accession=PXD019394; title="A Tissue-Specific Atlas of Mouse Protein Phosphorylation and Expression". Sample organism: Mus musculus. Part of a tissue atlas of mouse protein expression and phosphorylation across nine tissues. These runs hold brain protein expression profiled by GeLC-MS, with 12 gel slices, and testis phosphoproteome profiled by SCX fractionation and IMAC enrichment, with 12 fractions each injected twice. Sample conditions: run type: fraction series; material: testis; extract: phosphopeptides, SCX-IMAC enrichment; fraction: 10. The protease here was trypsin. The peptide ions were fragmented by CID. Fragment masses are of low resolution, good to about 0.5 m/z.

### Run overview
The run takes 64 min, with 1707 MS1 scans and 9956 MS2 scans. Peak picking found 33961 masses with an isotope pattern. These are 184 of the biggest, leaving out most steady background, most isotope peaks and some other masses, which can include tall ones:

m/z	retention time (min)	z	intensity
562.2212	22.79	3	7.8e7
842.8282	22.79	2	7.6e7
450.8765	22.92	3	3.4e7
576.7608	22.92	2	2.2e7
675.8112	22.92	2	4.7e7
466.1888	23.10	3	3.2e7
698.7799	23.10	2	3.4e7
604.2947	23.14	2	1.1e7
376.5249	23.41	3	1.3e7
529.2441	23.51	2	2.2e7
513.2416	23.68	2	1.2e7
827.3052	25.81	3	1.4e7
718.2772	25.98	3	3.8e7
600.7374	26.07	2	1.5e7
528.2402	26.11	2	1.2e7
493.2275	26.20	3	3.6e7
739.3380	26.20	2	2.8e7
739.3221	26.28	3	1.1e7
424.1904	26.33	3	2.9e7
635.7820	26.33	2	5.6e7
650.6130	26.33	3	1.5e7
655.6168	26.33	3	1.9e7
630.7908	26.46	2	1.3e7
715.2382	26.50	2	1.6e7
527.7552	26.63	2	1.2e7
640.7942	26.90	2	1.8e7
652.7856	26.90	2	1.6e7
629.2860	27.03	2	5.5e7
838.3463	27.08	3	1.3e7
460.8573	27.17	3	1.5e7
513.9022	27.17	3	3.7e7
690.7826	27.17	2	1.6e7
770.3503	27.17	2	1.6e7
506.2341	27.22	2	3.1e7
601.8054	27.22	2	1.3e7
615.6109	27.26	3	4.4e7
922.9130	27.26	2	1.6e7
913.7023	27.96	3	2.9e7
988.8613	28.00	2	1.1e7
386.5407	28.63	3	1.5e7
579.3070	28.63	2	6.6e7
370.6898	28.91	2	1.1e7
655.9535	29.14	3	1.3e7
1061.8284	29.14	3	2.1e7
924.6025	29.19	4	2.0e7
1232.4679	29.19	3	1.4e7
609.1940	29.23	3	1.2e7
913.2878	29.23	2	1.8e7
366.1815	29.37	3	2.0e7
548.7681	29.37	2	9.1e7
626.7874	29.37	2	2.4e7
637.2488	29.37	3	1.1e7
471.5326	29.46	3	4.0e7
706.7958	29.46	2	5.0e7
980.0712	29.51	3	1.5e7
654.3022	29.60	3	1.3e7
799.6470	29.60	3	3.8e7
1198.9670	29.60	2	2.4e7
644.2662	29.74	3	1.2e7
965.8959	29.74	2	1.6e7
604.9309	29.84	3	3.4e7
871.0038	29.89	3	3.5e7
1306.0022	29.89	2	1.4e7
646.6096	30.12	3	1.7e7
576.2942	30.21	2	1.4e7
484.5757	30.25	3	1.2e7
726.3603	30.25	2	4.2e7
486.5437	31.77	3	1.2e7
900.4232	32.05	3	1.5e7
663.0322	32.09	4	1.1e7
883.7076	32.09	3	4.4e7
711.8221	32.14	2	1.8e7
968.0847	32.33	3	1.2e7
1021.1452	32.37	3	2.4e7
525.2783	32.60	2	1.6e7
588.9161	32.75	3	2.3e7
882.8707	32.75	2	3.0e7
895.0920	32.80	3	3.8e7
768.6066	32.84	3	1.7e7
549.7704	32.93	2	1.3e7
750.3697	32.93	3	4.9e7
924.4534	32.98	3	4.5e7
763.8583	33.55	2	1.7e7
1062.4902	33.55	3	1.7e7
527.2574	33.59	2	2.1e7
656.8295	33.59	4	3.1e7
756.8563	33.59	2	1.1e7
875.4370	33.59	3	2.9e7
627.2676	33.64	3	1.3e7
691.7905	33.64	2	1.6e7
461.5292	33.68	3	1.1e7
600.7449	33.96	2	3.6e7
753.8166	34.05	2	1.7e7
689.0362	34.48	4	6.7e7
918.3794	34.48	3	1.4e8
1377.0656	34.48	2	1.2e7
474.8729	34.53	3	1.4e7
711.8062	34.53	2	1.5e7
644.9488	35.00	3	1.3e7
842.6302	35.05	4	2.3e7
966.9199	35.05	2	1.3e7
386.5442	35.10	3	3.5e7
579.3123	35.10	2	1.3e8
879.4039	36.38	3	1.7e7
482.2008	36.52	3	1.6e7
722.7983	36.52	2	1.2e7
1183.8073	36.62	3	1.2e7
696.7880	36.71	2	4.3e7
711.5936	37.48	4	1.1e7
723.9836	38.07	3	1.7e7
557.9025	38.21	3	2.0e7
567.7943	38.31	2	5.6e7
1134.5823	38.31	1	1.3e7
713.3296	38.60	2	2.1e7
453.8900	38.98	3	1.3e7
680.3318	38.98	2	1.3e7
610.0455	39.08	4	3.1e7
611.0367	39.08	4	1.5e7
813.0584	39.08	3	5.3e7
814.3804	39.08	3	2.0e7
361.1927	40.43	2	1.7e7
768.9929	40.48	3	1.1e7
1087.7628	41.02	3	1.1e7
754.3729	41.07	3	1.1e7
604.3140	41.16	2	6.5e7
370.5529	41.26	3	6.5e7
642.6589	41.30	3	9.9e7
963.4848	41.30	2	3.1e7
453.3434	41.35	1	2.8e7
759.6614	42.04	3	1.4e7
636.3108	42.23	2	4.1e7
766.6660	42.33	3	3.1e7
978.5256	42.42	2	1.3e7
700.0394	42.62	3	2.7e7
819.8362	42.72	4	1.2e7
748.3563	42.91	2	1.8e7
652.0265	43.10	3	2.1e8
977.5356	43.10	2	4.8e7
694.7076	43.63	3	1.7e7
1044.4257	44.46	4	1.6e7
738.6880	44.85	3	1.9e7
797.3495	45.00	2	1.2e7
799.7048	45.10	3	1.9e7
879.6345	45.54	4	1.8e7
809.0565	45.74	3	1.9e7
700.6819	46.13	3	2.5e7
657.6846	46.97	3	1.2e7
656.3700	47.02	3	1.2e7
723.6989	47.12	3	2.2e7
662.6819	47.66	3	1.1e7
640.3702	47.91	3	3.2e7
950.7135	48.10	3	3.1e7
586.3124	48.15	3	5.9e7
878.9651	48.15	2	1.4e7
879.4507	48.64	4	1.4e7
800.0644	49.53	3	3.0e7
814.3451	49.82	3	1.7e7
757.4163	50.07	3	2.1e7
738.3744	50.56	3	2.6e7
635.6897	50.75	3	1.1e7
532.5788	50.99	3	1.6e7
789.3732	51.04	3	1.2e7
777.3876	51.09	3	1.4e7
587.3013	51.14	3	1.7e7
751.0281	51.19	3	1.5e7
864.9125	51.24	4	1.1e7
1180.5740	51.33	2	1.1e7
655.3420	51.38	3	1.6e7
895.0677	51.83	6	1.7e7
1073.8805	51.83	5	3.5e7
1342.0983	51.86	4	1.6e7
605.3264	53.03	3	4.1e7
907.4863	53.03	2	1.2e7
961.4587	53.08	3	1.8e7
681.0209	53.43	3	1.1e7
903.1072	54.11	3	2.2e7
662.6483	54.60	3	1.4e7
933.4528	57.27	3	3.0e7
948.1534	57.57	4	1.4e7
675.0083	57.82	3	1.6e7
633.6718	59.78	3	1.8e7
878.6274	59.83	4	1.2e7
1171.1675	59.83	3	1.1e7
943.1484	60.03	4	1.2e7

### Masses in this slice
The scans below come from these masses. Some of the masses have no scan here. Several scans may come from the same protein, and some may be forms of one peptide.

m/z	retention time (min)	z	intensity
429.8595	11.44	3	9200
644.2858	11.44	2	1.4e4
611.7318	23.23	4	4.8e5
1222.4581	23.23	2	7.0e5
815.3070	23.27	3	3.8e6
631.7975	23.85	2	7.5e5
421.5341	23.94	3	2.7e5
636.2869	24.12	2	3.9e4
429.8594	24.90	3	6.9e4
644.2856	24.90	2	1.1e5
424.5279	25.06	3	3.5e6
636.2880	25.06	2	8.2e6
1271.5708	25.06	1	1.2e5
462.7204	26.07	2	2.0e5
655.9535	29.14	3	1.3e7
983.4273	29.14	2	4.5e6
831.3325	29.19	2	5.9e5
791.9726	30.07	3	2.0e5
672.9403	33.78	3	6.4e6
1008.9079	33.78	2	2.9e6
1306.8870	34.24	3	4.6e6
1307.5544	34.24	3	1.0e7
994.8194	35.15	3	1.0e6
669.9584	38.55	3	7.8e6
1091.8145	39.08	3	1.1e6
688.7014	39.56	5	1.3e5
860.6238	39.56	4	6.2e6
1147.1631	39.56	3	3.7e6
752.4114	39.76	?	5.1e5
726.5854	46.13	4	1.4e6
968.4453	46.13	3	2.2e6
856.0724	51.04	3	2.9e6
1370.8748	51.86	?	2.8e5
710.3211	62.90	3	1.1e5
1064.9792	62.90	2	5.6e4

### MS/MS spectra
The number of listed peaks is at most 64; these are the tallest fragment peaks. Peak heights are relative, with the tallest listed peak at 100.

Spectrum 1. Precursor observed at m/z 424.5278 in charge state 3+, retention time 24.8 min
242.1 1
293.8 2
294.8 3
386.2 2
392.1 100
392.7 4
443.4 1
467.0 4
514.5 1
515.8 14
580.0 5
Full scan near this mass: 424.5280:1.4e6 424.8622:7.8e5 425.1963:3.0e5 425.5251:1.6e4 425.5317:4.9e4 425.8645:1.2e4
Fragment matches: y5 2+ 294.8, b4 386.2, prec-H3PO4 3+ 392.1, y9-H3PO4 2+ 467.0, y9 2+ 515.8, y10 2+ 580.0
Proposed peptides:
1. LKSGMS[Phospho]PEQSK (high, 90%)
From: Serine/arginine repetitive matrix protein 2 (Srrm2, Q8BTI8)

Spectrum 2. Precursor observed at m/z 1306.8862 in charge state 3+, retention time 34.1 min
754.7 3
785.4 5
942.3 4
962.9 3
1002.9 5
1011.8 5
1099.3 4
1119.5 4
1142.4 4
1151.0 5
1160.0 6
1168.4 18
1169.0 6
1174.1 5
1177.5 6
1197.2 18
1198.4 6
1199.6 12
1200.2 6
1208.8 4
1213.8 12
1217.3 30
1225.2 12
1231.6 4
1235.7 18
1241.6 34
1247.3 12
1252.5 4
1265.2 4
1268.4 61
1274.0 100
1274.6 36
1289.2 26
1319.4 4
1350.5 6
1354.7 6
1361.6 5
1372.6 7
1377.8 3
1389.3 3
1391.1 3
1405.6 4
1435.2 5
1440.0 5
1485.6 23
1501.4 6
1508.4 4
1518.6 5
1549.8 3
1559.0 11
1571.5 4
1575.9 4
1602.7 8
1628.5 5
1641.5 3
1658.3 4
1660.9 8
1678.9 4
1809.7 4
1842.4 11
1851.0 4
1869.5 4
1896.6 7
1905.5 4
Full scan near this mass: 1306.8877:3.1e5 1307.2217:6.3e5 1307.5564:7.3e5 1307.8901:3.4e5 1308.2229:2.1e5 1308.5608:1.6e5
Fragment matches: y13-H3PO4 2+ 754.7, y17-H3PO4 2+ 962.9, y17 2+ 1011.8, y10-H3PO4 1099.3, b11 1142.4, y21-H3PO4 2+ 1168.4, y10 1197.2, y10 isotope 1198.4, b23 2+ 1213.8, y21 2+ 1217.3, prec-H3PO4 3+ 1274.6, b13 1372.6, b14 1485.6, y13-H3PO4 1508.4, y27-H3PO4 2+ 1518.6, y27-NH3 2+ or y27-H2O 2+ 1559.0, y28-H3PO4 2+ 1575.9, b30 2+ 1658.3, y29 2+ 1660.9, b33-H2O 2+ 1842.4, b33 2+ 1851.0, b18 1896.6
Proposed peptides:
1. GKQADVADQQTTELPAENGETENQS[Phospho]PAS[Phospho]EEEKEAK (moderate, 80%)
From: Non-histone chromosomal protein HMG-14 (Hmgn1, P18608), if the peptide is right

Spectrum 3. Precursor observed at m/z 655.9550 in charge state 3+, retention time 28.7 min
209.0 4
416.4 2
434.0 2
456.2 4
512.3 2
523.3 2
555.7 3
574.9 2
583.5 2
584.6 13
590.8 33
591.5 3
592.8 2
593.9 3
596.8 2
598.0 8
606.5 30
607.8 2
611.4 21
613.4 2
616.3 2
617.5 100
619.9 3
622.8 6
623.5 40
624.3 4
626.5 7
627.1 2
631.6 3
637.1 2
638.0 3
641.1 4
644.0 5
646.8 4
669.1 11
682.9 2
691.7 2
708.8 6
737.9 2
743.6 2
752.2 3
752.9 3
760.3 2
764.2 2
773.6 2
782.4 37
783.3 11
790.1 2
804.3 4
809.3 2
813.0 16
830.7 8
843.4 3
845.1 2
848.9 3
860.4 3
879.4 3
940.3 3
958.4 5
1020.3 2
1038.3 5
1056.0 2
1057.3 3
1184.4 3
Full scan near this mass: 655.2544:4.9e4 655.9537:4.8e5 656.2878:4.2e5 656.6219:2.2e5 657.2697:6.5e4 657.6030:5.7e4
Fragment matches: b2 209.0, y10 2+ 512.3, y11 2+ 555.7, y6 or b10-NH3 2+ 584.6, y12-H2O 2+ 611.4, prec-H3PO4 3+ 623.5, y13 2+ 669.1, y8 782.4, y8 isotope 783.3, y16-H3PO4 2+ 830.7, b8-H3PO4 845.1, y16 2+ 879.4, b9-H3PO4 958.4, b9-H2O 1038.3, b10 1184.4
Proposed peptides:
1. HAS[Phospho]SS[Phospho]PESLKPTPAPGSR (low, 45%)
2. HASS[Phospho]S[Phospho]PESLKPTPAPGSR (low, 40%)
3. HAS[Phospho]S[Phospho]SPESLKPTPAPGSR (very low, 5%)
4. HASSS[Phospho]PES[Phospho]LKPTPAPGSR (very low, 5%)
From: Serine/arginine repetitive matrix protein 2 (Srrm2, Q8BTI8)

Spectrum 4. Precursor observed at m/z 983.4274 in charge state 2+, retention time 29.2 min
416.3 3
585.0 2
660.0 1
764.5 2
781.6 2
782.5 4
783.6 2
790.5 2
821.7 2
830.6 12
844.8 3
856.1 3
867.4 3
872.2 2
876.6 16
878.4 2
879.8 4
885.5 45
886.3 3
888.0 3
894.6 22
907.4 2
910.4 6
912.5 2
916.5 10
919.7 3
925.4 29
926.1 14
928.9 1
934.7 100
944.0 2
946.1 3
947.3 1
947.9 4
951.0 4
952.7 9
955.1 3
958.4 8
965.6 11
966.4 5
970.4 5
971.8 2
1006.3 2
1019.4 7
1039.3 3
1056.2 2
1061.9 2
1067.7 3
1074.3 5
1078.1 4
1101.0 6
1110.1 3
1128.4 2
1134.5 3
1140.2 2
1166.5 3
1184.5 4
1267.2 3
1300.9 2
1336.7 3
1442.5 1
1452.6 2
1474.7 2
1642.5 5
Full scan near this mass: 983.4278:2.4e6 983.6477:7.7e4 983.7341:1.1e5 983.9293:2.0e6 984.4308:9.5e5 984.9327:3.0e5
Fragment matches: y4 416.3, y8 782.5, y8 isotope 783.6, y16-H3PO4 2+ 830.6, b7 856.1, y9 910.4, b8-H2O 925.4, prec-H3PO4 2+ 934.7, b9-H3PO4 958.4, b10-H2O 1166.5, b10 1184.5, y13 1336.7, b14-H3PO4 1452.6
Proposed peptides:
1. HAS[Phospho]SS[Phospho]PESLKPTPAPGSR (very low, 35%)
2. HASS[Phospho]S[Phospho]PESLKPTPAPGSR (very low, 35%)
3. HAS[Phospho]S[Phospho]SPESLKPTPAPGSR (very low, 15%)
From: Serine/arginine repetitive matrix protein 2 (Srrm2, Q8BTI8)

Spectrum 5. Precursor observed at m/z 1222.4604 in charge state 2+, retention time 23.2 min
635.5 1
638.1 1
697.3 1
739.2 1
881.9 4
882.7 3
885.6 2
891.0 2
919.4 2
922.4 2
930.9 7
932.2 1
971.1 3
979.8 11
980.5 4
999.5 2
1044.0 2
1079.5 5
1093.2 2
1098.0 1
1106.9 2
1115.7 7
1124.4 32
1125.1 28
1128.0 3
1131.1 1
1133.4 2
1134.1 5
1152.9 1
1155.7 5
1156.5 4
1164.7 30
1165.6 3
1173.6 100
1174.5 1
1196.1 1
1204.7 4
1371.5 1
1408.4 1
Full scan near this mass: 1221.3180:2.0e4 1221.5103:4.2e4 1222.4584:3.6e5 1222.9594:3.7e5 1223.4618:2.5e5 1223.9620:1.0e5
Fragment matches: y6-H3PO4 697.3, y16-H3PO4 2+ 930.9, y16 2+ 979.8, y8 1079.5, prec-H3PO4 2+ 1173.6
Proposed peptides:
1. LQEDGC[Carbamidomethyl]SSDEEDRKGS[Phospho]TS[Phospho]QR (very low, 10%)
2. LQEDGC[Carbamidomethyl]S[Phospho]S[Phospho]DEEDRKGSTSQR (very low, 10%)
3. LQEDGC[Carbamidomethyl]S[Phospho]SDEEDRKGSTS[Phospho]QR (very low, 5%)
4. LQEDGC[Carbamidomethyl]S[Phospho]SDEEDRKGS[Phospho]TSQR (very low, 5%)
From: Probable ATP-dependent RNA helicase DHX34 (Dhx34, Q9DBV3), if the peptide is right

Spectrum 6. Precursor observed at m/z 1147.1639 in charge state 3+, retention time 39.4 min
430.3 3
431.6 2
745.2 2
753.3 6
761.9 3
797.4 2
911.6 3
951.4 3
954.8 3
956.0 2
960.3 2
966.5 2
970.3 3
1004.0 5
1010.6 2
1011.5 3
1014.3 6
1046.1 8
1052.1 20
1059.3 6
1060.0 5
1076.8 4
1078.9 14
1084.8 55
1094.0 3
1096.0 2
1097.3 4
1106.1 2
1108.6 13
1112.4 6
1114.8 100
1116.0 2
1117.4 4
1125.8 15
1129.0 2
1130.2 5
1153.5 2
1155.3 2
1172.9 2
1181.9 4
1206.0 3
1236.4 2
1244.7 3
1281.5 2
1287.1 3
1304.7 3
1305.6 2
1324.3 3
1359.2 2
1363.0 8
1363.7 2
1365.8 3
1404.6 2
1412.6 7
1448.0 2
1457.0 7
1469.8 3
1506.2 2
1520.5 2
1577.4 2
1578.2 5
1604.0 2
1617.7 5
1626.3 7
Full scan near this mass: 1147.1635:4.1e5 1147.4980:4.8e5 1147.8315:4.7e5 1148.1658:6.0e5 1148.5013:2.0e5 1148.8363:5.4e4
Fragment matches: y4 430.3, y14-H3PO4 2+ 761.9, y28-H2O 3+ 1046.1, y29-H2O 3+ or y29-NH3 3+ 1078.9, y29 3+ 1084.8, prec-H3PO4 3+ 1114.8, y20 2+ 1125.8, b21 2+ 1129.0, y21 2+ 1181.9, y25-H3PO4 2+ 1363.0, b25 2+ 1365.8, b27-H3PO4 2+ 1457.0, y26 2+ 1469.8, y29-H3PO4 2+ 1577.4, b15 1617.7, y29 2+ 1626.3
Proposed peptides:
1. TSPDTDSEMLIDQSPSDDKGHTEENLS[Phospho]PVSK (high, 85%)
2. TSPDTDSEMLIDQSPSDDKGHT[Phospho]EENLSPVSK (very low, 5%)
3. TSPDTDSEMLIDQSPSDDKGHTEENLSPVS[Phospho]K (very low, 5%)
From: Soluble lamin-associated protein of 75 kDa (Fam169a, Q5XG69)

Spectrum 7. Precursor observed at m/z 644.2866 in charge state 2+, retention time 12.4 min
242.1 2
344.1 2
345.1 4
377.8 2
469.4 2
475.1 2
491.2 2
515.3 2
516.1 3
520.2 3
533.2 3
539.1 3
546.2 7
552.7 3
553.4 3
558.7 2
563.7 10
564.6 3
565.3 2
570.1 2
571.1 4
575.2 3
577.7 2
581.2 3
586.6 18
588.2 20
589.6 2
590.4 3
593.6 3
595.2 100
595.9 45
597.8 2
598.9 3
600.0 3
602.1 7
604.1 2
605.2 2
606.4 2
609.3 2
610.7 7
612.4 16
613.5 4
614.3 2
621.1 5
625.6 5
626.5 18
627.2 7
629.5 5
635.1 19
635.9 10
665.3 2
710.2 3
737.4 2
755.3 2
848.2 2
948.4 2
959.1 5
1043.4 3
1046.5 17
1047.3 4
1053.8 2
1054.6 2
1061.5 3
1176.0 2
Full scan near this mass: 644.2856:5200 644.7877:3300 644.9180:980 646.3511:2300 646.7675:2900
Fragment matches: y3-NH3 345.1, y4 491.2, b5-NH3 516.1, b5 533.2, y5 588.2, prec-H3PO4 2+ 595.2, b6-H3PO4 602.1, prec-H2O 2+ 635.1, y9-H3PO4 948.4, b10-H3PO4 1043.4, y9 1046.5, y9 isotope 1047.3
Proposed peptides:
1. LKSGM[Oxidation]S[Phospho]PEQSK (very high, 99%)
From: Serine/arginine repetitive matrix protein 2 (Srrm2, Q8BTI8)

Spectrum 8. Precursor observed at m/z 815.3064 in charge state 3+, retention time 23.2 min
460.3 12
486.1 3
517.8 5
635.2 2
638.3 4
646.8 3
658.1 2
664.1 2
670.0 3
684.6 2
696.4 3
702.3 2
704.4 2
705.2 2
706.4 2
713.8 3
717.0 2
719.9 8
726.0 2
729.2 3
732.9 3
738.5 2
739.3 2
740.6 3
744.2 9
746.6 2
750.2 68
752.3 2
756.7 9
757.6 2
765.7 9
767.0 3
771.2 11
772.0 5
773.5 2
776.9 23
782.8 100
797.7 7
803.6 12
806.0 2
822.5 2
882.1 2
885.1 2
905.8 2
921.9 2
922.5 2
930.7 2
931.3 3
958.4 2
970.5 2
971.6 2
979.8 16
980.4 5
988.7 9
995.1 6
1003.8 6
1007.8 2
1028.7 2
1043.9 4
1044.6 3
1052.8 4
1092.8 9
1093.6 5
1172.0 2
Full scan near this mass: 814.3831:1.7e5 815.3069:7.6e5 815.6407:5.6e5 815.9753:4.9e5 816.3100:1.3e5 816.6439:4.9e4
Fragment matches: y8 2+ 460.3, b4 486.1, y6 635.2, y11 2+ 646.8, prec-H3PO4 3+ 782.8, y14-H3PO4 2+ 822.5, y16 2+ 979.8, y17-H3PO4 2+ 988.7, y18-H2O 2+ 1092.8
Proposed peptides:
1. LQEDGC[Carbamidomethyl]S[Phospho]S[Phospho]DEEDRKGSTSQR (high, 95%)
From: Probable ATP-dependent RNA helicase DHX34 (Dhx34, Q9DBV3)

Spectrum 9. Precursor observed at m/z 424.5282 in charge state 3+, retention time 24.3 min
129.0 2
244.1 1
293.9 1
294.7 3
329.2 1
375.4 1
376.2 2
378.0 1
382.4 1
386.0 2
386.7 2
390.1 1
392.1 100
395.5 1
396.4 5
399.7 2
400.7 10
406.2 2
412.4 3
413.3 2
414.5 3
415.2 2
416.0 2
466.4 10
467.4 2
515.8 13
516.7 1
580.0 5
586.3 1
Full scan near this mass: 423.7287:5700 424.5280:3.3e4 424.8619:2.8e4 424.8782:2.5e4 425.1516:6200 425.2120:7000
The same precursor as scan 1. Shared peaks include scan 1's b4, y5 2+, y9 2+ and y10 2+.
Fragment matches: y5 2+ 294.7, b4 386.0, prec-H3PO4 3+ 392.1, y9 2+ 515.8, y10 2+ 580.0, b6-H3PO4 586.3
Proposed peptides:
1. LKSGMS[Phospho]PEQSK (high, 90%)
2. LKSGMSPEQS[Phospho]K (very low, 5%)
From: Serine/arginine repetitive matrix protein 2 (Srrm2, Q8BTI8)

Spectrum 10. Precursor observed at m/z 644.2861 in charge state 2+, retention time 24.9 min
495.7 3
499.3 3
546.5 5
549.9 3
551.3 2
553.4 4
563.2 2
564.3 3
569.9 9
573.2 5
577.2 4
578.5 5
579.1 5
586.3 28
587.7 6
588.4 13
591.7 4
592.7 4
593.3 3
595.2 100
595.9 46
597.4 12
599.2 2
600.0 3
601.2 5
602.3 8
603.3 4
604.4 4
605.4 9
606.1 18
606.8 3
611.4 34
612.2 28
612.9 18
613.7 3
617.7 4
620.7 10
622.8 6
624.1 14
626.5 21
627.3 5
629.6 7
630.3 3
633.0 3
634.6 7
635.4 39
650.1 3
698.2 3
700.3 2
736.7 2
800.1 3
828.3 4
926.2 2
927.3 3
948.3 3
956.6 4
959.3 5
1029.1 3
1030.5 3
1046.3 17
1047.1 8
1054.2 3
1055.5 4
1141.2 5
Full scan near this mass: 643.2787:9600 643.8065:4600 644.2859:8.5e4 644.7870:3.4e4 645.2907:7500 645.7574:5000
Fragment matches: y5 588.4, prec-H3PO4 2+ 595.2, b6-H3PO4 602.3, prec-H2O 2+ 635.4, b6 700.3, b8-H3PO4 828.3, y9-H3PO4 948.3, b9-H3PO4 956.6, y8 959.3, y9 1046.3, y9 isotope 1047.1
Proposed peptides:
1. LKSGM[Oxidation]S[Phospho]PEQSK (high, 90%)
2. LKS[Phospho]GM[Oxidation]SPEQSK (very low, 5%)
From: Serine/arginine repetitive matrix protein 2 (Srrm2, Q8BTI8)

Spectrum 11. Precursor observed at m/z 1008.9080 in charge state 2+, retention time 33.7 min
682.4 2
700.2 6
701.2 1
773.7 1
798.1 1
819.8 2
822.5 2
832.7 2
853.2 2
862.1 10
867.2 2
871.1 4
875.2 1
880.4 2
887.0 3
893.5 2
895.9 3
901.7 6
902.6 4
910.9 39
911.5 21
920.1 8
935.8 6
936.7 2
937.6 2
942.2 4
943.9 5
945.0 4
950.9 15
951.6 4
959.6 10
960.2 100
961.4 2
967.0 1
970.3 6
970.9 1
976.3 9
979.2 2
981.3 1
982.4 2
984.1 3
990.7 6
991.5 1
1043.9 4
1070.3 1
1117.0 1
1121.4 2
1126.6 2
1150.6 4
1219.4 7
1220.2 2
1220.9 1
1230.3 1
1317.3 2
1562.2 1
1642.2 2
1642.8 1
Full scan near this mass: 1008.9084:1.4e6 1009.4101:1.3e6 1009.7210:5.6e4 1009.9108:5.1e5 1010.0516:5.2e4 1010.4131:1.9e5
Fragment matches: y6-H2O 682.4, y6 700.2, y6 isotope 701.2, b15-H3PO4 2+ 887.0, prec-H3PO4 2+ 960.2, b9 1150.6, b10-H3PO4 1219.4, b10 1317.3
Proposed peptides:
1. SS[Phospho]RRS[Phospho]SSELS[Phospho]PEVVEK (very low, 15%)
2. SSRRSS[Phospho]S[Phospho]ELS[Phospho]PEVVEK (very low, 10%)
3. S[Phospho]SRRS[Phospho]SSELS[Phospho]PEVVEK (very low, 10%)
4. S[Phospho]S[Phospho]RRSSSELS[Phospho]PEVVEK (very low, 10%)
From: Serine/arginine repetitive matrix protein 2 (Srrm2, Q8BTI8), if the peptide is right

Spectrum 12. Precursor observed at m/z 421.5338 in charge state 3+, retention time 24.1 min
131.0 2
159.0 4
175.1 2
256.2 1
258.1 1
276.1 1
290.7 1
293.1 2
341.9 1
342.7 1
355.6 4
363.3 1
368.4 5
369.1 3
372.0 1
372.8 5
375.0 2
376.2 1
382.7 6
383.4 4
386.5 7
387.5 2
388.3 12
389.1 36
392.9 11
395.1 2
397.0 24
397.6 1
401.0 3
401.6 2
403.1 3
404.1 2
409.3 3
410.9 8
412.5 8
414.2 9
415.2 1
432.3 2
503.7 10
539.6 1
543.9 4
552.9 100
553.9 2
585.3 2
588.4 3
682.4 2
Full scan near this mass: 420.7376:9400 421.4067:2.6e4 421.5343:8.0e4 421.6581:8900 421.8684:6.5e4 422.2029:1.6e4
Fragment matches: b2 159.0, y1 175.1, b8-H3PO4 2+ 382.7, b7 2+ 388.3, prec-H3PO4 3+ 389.1, y10 3+ 392.9, b4-NH3 397.0, y3 401.0, b4 414.2, b4 isotope 415.2, y8 2+ or y9-H3PO4 2+ 503.7, y9 2+ 552.9, y10 2+ 588.4
Proposed peptides:
1. SAVRPS[Phospho]PSPER (very high, 99%)
From: Serine/arginine repetitive matrix protein 2 (Srrm2, Q8BTI8)

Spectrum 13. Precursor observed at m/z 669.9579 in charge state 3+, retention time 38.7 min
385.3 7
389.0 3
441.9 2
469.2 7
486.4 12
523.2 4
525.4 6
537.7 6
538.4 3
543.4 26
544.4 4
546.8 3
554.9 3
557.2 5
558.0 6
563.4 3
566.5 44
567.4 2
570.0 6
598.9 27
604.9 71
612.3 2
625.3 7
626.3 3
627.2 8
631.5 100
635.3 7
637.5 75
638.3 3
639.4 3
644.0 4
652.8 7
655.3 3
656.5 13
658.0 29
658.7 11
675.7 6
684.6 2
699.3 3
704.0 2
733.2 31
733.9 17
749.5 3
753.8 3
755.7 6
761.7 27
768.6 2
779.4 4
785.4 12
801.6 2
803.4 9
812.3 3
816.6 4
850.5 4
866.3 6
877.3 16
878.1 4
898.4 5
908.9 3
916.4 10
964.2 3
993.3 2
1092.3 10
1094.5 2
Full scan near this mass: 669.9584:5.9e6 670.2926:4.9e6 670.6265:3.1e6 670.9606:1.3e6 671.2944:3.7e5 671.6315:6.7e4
Fragment matches: y3 385.3, y4 486.4, y5-H2O 525.4, y5 543.4, y5 isotope 544.4, b9 2+ 546.8, b10-H3PO4 2+ 563.4, y10 2+ 566.5, prec-H3PO4 3+ 637.5, y6 656.5, b12 2+ 733.2, b13 2+ 761.7, y7 785.4, b14-H2O 2+ 803.4, b8-H3PO4 866.3, b7 877.3, y8 916.4, b8 964.2
Proposed peptides:
1. SRSS[Phospho]S[Phospho]PDSKMELGTPLR (very low, 35%)
2. S[Phospho]RSSS[Phospho]PDSKMELGTPLR (very low, 30%)
3. SRS[Phospho]SS[Phospho]PDSKMELGTPLR (very low, 20%)
From: Serine/arginine repetitive matrix protein 2 (Srrm2, Q8BTI8)

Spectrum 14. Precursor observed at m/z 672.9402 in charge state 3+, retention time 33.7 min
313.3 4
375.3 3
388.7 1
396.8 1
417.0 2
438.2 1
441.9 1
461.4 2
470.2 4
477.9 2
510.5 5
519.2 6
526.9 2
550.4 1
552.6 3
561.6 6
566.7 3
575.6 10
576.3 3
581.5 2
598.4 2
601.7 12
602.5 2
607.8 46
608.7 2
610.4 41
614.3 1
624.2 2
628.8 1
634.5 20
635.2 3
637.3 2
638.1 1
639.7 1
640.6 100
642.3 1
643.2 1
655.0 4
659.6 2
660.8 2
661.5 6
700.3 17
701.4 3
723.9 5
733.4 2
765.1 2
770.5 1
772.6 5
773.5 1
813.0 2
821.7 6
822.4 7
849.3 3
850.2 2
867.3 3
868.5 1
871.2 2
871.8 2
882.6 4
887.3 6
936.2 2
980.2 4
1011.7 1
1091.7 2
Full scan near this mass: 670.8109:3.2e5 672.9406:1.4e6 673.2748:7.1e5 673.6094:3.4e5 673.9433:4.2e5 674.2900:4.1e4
Fragment matches: y3 375.3, b8-H3PO4 2+ 470.2, b8 2+ 519.2, b9-H3PO4 2+ 526.9, b9 2+ 575.6, b10-H3PO4 2+ 610.4, prec-H3PO4 3+ 640.6, y6 700.3, y6 isotope 701.4, b13 2+ 821.7, b14-H3PO4 2+ 822.4, y7-H2O 849.3, y7-H2O isotope 850.2, y7 867.3, y7 isotope 868.5, y8 980.2
Proposed peptides:
1. SS[Phospho]RRSSS[Phospho]ELS[Phospho]PEVVEK (very low, 25%)
2. S[Phospho]SRRSSS[Phospho]ELS[Phospho]PEVVEK (very low, 25%)
3. SSRRS[Phospho]SS[Phospho]ELS[Phospho]PEVVEK (very low, 15%)
4. SSRRSS[Phospho]S[Phospho]ELS[Phospho]PEVVEK (very low, 15%)
From: Serine/arginine repetitive matrix protein 2 (Srrm2, Q8BTI8), if the peptide is right

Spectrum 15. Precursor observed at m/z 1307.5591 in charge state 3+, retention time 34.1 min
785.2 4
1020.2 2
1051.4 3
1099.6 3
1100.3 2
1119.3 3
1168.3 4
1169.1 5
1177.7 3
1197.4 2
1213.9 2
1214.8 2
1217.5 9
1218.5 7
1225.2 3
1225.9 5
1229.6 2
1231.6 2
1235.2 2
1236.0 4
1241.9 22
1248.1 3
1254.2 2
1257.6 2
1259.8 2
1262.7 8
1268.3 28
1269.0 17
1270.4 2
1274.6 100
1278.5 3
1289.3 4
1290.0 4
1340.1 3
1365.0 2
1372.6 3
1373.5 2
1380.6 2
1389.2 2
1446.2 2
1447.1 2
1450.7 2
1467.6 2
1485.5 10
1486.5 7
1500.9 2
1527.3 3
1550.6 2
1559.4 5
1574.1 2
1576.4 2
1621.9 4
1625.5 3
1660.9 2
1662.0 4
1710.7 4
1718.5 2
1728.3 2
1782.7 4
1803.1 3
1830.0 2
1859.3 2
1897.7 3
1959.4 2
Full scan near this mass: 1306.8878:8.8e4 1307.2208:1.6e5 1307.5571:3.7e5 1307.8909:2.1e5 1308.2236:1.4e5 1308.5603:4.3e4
Fragment matches: b8 785.2, y21-H3PO4 2+ 1168.3, y10 1197.4, y21 2+ 1217.5, b24-H2O 2+ 1269.0, prec-H3PO4 3+ 1274.6, y23-H3PO4 2+ 1289.3, y24-H3PO4 2+ 1340.1, b13 1372.6, b13 isotope 1373.5, b14-H2O 1467.6, b14 1485.5, b14 isotope 1486.5, b17 1782.7, y32 2+ 1803.1
Proposed peptides:
1. GKQADVADQQTTELPAENGETENQS[Phospho]PAS[Phospho]EEEKEAK with an M+2 precursor (low, 60%)
2. GKQADVADQQTTELPAENGET[Phospho]ENQSPAS[Phospho]EEEKEAK with an M+2 precursor (very low, 10%)
3. GKQADVADQQTTELPAEN[Deamidated]GETENQS[Phospho]PAS[Phospho]EEEKEAK with an M+1 precursor (very low, 5%)
From: Non-histone chromosomal protein HMG-14 (Hmgn1, P18608), if the peptide is right

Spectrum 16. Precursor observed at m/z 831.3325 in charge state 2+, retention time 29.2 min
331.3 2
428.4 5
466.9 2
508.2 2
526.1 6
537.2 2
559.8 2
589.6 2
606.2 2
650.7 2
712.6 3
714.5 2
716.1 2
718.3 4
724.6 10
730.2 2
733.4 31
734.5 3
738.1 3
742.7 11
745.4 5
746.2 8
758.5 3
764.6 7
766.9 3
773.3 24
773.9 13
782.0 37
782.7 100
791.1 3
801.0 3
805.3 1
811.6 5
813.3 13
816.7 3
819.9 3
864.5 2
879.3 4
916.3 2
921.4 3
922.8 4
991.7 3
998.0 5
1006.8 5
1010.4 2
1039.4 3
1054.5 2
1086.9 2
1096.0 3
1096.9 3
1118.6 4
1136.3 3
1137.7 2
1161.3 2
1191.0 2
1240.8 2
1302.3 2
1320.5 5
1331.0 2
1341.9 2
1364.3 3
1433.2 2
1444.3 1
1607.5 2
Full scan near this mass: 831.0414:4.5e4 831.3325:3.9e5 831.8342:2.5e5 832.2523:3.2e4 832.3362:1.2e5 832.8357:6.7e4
Fragment matches: b4 526.1, prec-H3PO4 2+ 782.7, y7 879.3, y12-H2O 1320.5
Proposed peptides:
1. RS[Phospho]SDGSLS[Phospho]HEDLAK (moderate, 65%)
2. RSS[Phospho]DGSLS[Phospho]HEDLAK (very low, 30%)
From: Liprin-alpha 1 (Ppfia1, B8QI33)

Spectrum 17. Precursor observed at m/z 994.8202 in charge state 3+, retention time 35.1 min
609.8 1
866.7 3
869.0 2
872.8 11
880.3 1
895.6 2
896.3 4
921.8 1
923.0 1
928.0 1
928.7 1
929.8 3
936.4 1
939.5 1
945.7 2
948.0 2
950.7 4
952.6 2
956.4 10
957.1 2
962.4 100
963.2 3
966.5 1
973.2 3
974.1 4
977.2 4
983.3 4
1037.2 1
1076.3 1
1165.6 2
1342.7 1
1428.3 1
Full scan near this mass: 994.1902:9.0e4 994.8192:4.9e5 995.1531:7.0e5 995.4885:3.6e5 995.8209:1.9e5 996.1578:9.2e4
Fragment matches: y26 3+ 872.8, y18 2+ 896.3, b9-H3PO4 939.5, prec-H3PO4 3+ 962.4
Proposed peptides:
1. TVS[Phospho]PSTIRDGPSSAPATPTKAPYSPTTSK (low, 40%)
2. TVSPS[Phospho]TIRDGPSSAPATPTKAPYSPTTSK (very low, 5%)
From: Deubiquitinating protein VCPIP1 (Vcpip1, Q8CDG3), if the peptide is right

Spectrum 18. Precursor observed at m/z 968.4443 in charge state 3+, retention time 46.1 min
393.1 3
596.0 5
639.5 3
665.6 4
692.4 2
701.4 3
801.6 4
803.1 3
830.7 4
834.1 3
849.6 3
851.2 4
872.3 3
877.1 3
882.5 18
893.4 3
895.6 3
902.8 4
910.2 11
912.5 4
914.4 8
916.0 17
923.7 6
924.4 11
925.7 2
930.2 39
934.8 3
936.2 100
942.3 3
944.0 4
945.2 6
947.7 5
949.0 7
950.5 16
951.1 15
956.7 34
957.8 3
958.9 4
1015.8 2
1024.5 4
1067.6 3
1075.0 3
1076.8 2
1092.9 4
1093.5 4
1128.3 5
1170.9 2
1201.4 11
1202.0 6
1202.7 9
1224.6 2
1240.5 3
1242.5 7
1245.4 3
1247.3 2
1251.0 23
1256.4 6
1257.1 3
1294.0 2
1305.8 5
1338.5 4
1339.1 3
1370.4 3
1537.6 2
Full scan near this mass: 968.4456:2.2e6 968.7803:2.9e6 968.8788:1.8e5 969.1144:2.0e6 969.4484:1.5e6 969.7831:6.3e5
Fragment matches: y3 393.1, b8-H2O 701.4, b10-H2O 872.3, y25 3+ 882.5, y8 893.4, y26-NH3 3+ or y26-H2O 3+ 910.2, y26 3+ 916.0, y17 2+ 924.4, prec-H3PO4 3+ 936.2, b20-H3PO4 2+ 956.7, y23 2+ 1251.0, b26 2+ 1305.8
Proposed peptides:
1. TGTGSPFAGNS[Phospho]PAREGEQDAGSLKDVFK (high, 85%)
From: Zinc finger CCCH domain-containing protein 4 (Zc3h4, Q6ZPZ3)

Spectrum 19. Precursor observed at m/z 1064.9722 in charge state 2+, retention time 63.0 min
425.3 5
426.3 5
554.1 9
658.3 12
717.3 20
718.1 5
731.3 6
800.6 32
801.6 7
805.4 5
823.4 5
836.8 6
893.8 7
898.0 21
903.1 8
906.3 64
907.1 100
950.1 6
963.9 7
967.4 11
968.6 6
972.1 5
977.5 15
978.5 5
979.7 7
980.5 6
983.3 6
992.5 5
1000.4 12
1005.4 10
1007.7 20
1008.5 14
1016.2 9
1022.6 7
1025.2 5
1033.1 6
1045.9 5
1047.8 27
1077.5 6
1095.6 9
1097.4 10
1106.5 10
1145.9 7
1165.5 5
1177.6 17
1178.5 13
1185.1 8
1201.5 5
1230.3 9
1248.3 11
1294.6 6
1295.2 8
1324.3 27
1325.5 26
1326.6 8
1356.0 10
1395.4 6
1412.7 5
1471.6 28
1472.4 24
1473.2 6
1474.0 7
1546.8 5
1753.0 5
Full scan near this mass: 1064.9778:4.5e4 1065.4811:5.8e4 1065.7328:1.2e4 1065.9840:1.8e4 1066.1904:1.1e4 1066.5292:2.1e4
Fragment matches: y3 425.3, y4 554.1, b6 658.3, y5 717.3, y5 isotope 718.1, y12 2+ 800.6, b7 805.4, y14 2+ 906.3, y15 2+ 963.9, y7 977.5, y7 isotope 978.5, b9-H2O 1005.4, y16 2+ 1007.7, y8 1106.5, y9 1177.6, y9 isotope 1178.5, b12 1412.7, y11 1471.6, y11 isotope 1472.4
Proposed peptides:
1. DSDPDKFFAEFIYEYSR (high, 90%)
From: Afamin (Afm, O89020)

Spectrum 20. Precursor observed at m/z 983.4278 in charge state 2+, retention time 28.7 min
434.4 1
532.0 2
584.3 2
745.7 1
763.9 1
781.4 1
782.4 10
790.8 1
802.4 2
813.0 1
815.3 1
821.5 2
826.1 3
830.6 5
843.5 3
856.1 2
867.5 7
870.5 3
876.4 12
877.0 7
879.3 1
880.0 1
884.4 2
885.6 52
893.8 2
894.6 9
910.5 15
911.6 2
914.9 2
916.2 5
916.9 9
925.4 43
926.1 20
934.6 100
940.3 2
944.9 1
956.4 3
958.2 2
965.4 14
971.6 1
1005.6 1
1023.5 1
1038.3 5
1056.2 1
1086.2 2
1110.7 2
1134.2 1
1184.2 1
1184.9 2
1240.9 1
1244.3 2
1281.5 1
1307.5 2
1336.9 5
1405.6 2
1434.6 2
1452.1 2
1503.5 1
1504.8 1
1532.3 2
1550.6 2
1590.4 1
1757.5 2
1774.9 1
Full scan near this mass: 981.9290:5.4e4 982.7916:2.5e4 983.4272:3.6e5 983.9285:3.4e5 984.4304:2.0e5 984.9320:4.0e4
Fragment matches: b5-H3PO4 532.0, y8 782.4, y16-H3PO4 2+ 830.6, y16-H2O 2+ 870.5, y9 910.5, y9 isotope 911.6, b8-H2O 925.4, b8-NH3 926.1, prec-H3PO4 2+ 934.6, b9-H3PO4 958.2, b9-H2O 1038.3, b10-H3PO4 1086.2
Proposed peptides:
1. HAS[Phospho]SS[Phospho]PESLKPTPAPGSR (low, 55%)
2. HASS[Phospho]S[Phospho]PESLKPTPAPGSR (very low, 35%)
3. HAS[Phospho]S[Phospho]SPESLKPTPAPGSR (very low, 5%)
From: Serine/arginine repetitive matrix protein 2 (Srrm2, Q8BTI8)

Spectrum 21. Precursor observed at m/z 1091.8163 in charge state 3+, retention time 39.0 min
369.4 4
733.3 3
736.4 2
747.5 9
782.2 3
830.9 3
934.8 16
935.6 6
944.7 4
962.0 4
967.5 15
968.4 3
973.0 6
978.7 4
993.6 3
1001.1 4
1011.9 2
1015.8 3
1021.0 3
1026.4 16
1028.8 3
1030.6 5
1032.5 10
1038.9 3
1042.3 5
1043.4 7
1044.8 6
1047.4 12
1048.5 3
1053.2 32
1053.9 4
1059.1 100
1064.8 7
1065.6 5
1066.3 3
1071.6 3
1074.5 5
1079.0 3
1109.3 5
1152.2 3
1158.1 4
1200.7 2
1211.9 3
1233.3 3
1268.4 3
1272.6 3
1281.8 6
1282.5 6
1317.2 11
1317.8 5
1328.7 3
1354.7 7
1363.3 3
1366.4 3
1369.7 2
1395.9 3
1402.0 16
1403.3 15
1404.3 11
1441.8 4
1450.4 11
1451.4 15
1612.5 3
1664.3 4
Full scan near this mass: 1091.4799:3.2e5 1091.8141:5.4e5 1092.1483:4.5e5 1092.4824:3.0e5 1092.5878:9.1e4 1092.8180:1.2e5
Fragment matches: y3 369.4, y12 2+ 747.5, y25 3+ 967.5, y9-H3PO4 1032.5, prec-H3PO4 3+ 1059.1, y19-H3PO4 2+ 1109.3, y19 2+ 1158.1, b22 2+ 1200.7, y21 2+ 1281.8, y22 2+ 1317.2, y12-H3PO4 1395.9, y24 2+ or y25-H3PO4 2+ 1402.0, y25 2+ 1450.4
Proposed peptides:
1. AAETPAVASC[Carbamidomethyl]WSGPQVS[Phospho]PEHKELSHS[Phospho]PPR with an M+1 precursor (moderate, 70%)
2. AAETPAVASC[Carbamidomethyl]WSGPQVS[Phospho]PEHKELS[Phospho]HSPPR with an M+1 precursor (very low, 20%)
From: Serine/arginine repetitive matrix protein 2 (Srrm2, Q8BTI8)

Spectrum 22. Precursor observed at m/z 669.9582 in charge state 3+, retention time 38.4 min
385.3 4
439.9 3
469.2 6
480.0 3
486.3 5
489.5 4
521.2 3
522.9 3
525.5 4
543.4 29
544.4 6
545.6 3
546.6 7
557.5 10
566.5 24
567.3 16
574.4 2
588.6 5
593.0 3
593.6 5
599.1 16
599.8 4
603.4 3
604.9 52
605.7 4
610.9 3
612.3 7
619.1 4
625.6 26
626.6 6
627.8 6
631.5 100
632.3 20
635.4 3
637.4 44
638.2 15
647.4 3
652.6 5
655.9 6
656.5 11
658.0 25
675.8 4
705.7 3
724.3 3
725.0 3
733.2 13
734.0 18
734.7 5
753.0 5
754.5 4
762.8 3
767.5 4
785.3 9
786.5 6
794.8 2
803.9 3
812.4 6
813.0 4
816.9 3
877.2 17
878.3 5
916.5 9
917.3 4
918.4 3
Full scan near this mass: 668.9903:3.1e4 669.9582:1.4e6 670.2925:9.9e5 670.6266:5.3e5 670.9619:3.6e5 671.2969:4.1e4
Fragment matches: y3 385.3, y4 486.3, y5 543.4, y5 isotope 544.4, y10-H2O 2+ 557.5, y10 2+ 566.5, prec-H3PO4 3+ 637.4, y6 656.5, b12 2+ 733.2, y7 785.3, b7 877.2, b7 isotope 878.3, y8 916.5
Proposed peptides:
1. S[Phospho]RSSS[Phospho]PDSKMELGTPLR (very low, 25%)
2. SRS[Phospho]SS[Phospho]PDSKMELGTPLR (very low, 25%)
3. SRSS[Phospho]S[Phospho]PDSKMELGTPLR (very low, 20%)
4. SRS[Phospho]S[Phospho]SPDSKMELGTPLR (very low, 10%)
From: Serine/arginine repetitive matrix protein 2 (Srrm2, Q8BTI8), if the peptide is right

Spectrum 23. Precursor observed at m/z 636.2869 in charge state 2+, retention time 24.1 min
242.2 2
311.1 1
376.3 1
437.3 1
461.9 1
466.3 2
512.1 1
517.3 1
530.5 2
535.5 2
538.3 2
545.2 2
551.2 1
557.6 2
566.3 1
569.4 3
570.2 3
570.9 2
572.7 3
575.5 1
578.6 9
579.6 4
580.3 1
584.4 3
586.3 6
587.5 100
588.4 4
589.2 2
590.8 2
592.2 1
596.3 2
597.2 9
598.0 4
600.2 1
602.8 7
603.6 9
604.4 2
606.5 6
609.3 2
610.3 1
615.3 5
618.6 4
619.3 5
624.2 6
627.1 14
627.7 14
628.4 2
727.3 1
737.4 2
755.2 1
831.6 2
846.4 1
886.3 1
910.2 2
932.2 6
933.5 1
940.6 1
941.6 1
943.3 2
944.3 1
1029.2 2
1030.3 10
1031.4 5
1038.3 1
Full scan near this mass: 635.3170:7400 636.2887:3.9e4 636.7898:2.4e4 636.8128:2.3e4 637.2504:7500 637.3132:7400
Fragment matches: b2 242.2, y5-H2O 570.2, b6-H3PO4 586.3, prec-H3PO4 2+ 587.5, prec-H2O 2+ 627.1, b8 910.2, y9-H3PO4 932.2, y9 1030.3, y9 isotope 1031.4
Proposed peptides:
1. LKSGMS[Phospho]PEQSK (high, 95%)
From: Serine/arginine repetitive matrix protein 2 (Srrm2, Q8BTI8)

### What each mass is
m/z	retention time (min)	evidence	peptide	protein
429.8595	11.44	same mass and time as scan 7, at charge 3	LKSGM[Oxidation]S[Phospho]PEQSK	Srrm2
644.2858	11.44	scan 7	LKSGM[Oxidation]S[Phospho]PEQSK	Srrm2
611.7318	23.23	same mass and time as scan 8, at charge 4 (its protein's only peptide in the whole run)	LQEDGC[Carbamidomethyl]S[Phospho]S[Phospho]DEEDRKGSTSQR	Dhx34 (rests on one peptide)
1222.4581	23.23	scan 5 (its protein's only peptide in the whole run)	LQEDGC[Carbamidomethyl]SSDEEDRKGS[Phospho]TS[Phospho]QR (only a guess)	Dhx34, if the peptide is right (rests on one peptide)
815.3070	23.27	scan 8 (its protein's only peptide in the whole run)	LQEDGC[Carbamidomethyl]S[Phospho]S[Phospho]DEEDRKGSTSQR	Dhx34 (rests on one peptide)
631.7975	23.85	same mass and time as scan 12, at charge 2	SAVRPS[Phospho]PSPER	Srrm2
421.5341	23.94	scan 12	SAVRPS[Phospho]PSPER	Srrm2
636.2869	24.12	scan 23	LKSGMS[Phospho]PEQSK	Srrm2
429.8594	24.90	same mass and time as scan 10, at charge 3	LKSGM[Oxidation]S[Phospho]PEQSK (site uncertain)	Srrm2
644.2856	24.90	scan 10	LKSGM[Oxidation]S[Phospho]PEQSK (site uncertain)	Srrm2
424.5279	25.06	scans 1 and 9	LKSGMS[Phospho]PEQSK	Srrm2
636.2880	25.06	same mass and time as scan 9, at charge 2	LKSGMS[Phospho]PEQSK (site uncertain)	Srrm2
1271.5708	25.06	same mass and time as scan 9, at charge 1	LKSGMS[Phospho]PEQSK (site uncertain)	Srrm2
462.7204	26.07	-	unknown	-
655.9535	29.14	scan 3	HAS[Phospho]SS[Phospho]PESLKPTPAPGSR (site uncertain)	Srrm2
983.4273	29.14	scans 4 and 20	HAS[Phospho]SS[Phospho]PESLKPTPAPGSR (site uncertain)	Srrm2
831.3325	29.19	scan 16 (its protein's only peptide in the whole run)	RS[Phospho]SDGSLS[Phospho]HEDLAK (site uncertain)	Ppfia1 (rests on one peptide)
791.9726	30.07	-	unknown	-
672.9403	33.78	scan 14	SS[Phospho]RRSSS[Phospho]ELS[Phospho]PEVVEK (only a guess)	Srrm2, if the peptide is right
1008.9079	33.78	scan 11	SS[Phospho]RRS[Phospho]SSELS[Phospho]PEVVEK (only a guess)	Srrm2, if the peptide is right
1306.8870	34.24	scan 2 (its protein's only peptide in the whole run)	GKQADVADQQTTELPAENGETENQS[Phospho]PAS[Phospho]EEEKEAK (uncertain)	Hmgn1, if the peptide is right (rests on one peptide)
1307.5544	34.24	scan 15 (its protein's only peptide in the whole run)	GKQADVADQQTTELPAENGETENQS[Phospho]PAS[Phospho]EEEKEAK with an M+2 precursor (uncertain)	Hmgn1, if the peptide is right (rests on one peptide)
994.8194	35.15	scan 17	TVS[Phospho]PSTIRDGPSSAPATPTKAPYSPTTSK (only a guess)	Vcpip1, if the peptide is right
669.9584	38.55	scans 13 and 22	SRSS[Phospho]S[Phospho]PDSKMELGTPLR (site uncertain)	Srrm2
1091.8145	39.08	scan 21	AAETPAVASC[Carbamidomethyl]WSGPQVS[Phospho]PEHKELSHS[Phospho]PPR with an M+1 precursor (site uncertain)	Srrm2
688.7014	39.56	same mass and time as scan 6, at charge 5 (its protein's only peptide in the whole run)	TSPDTDSEMLIDQSPSDDKGHTEENLS[Phospho]PVSK (site uncertain)	Fam169a (rests on one peptide)
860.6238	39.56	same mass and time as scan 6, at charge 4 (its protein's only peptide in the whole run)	TSPDTDSEMLIDQSPSDDKGHTEENLS[Phospho]PVSK (site uncertain)	Fam169a (rests on one peptide)
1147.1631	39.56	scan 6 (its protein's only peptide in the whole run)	TSPDTDSEMLIDQSPSDDKGHTEENLS[Phospho]PVSK (site uncertain)	Fam169a (rests on one peptide)
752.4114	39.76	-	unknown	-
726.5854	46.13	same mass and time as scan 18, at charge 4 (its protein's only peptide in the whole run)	TGTGSPFAGNS[Phospho]PAREGEQDAGSLKDVFK	Zc3h4 (rests on one peptide)
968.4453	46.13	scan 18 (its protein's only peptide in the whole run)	TGTGSPFAGNS[Phospho]PAREGEQDAGSLKDVFK	Zc3h4 (rests on one peptide)
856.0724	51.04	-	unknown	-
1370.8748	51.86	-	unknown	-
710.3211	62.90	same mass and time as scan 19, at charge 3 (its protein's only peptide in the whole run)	DSDPDKFFAEFIYEYSR	Afm (rests on one peptide)
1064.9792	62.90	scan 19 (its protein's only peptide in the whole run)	DSDPDKFFAEFIYEYSR	Afm (rests on one peptide)

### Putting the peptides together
- Scans 1, 3, 4, 7, 9, 10, 12, 13, 20, 21 and 23: 5 peptides of Serine/arginine repetitive matrix protein 2 (Srrm2, Q8BTI8). These scans cover residues 344-354, 431-448, 942-958, 1092-1102 and 1253-1281 of its 2703 residues. Scans 11, 14 and 22 may belong here too.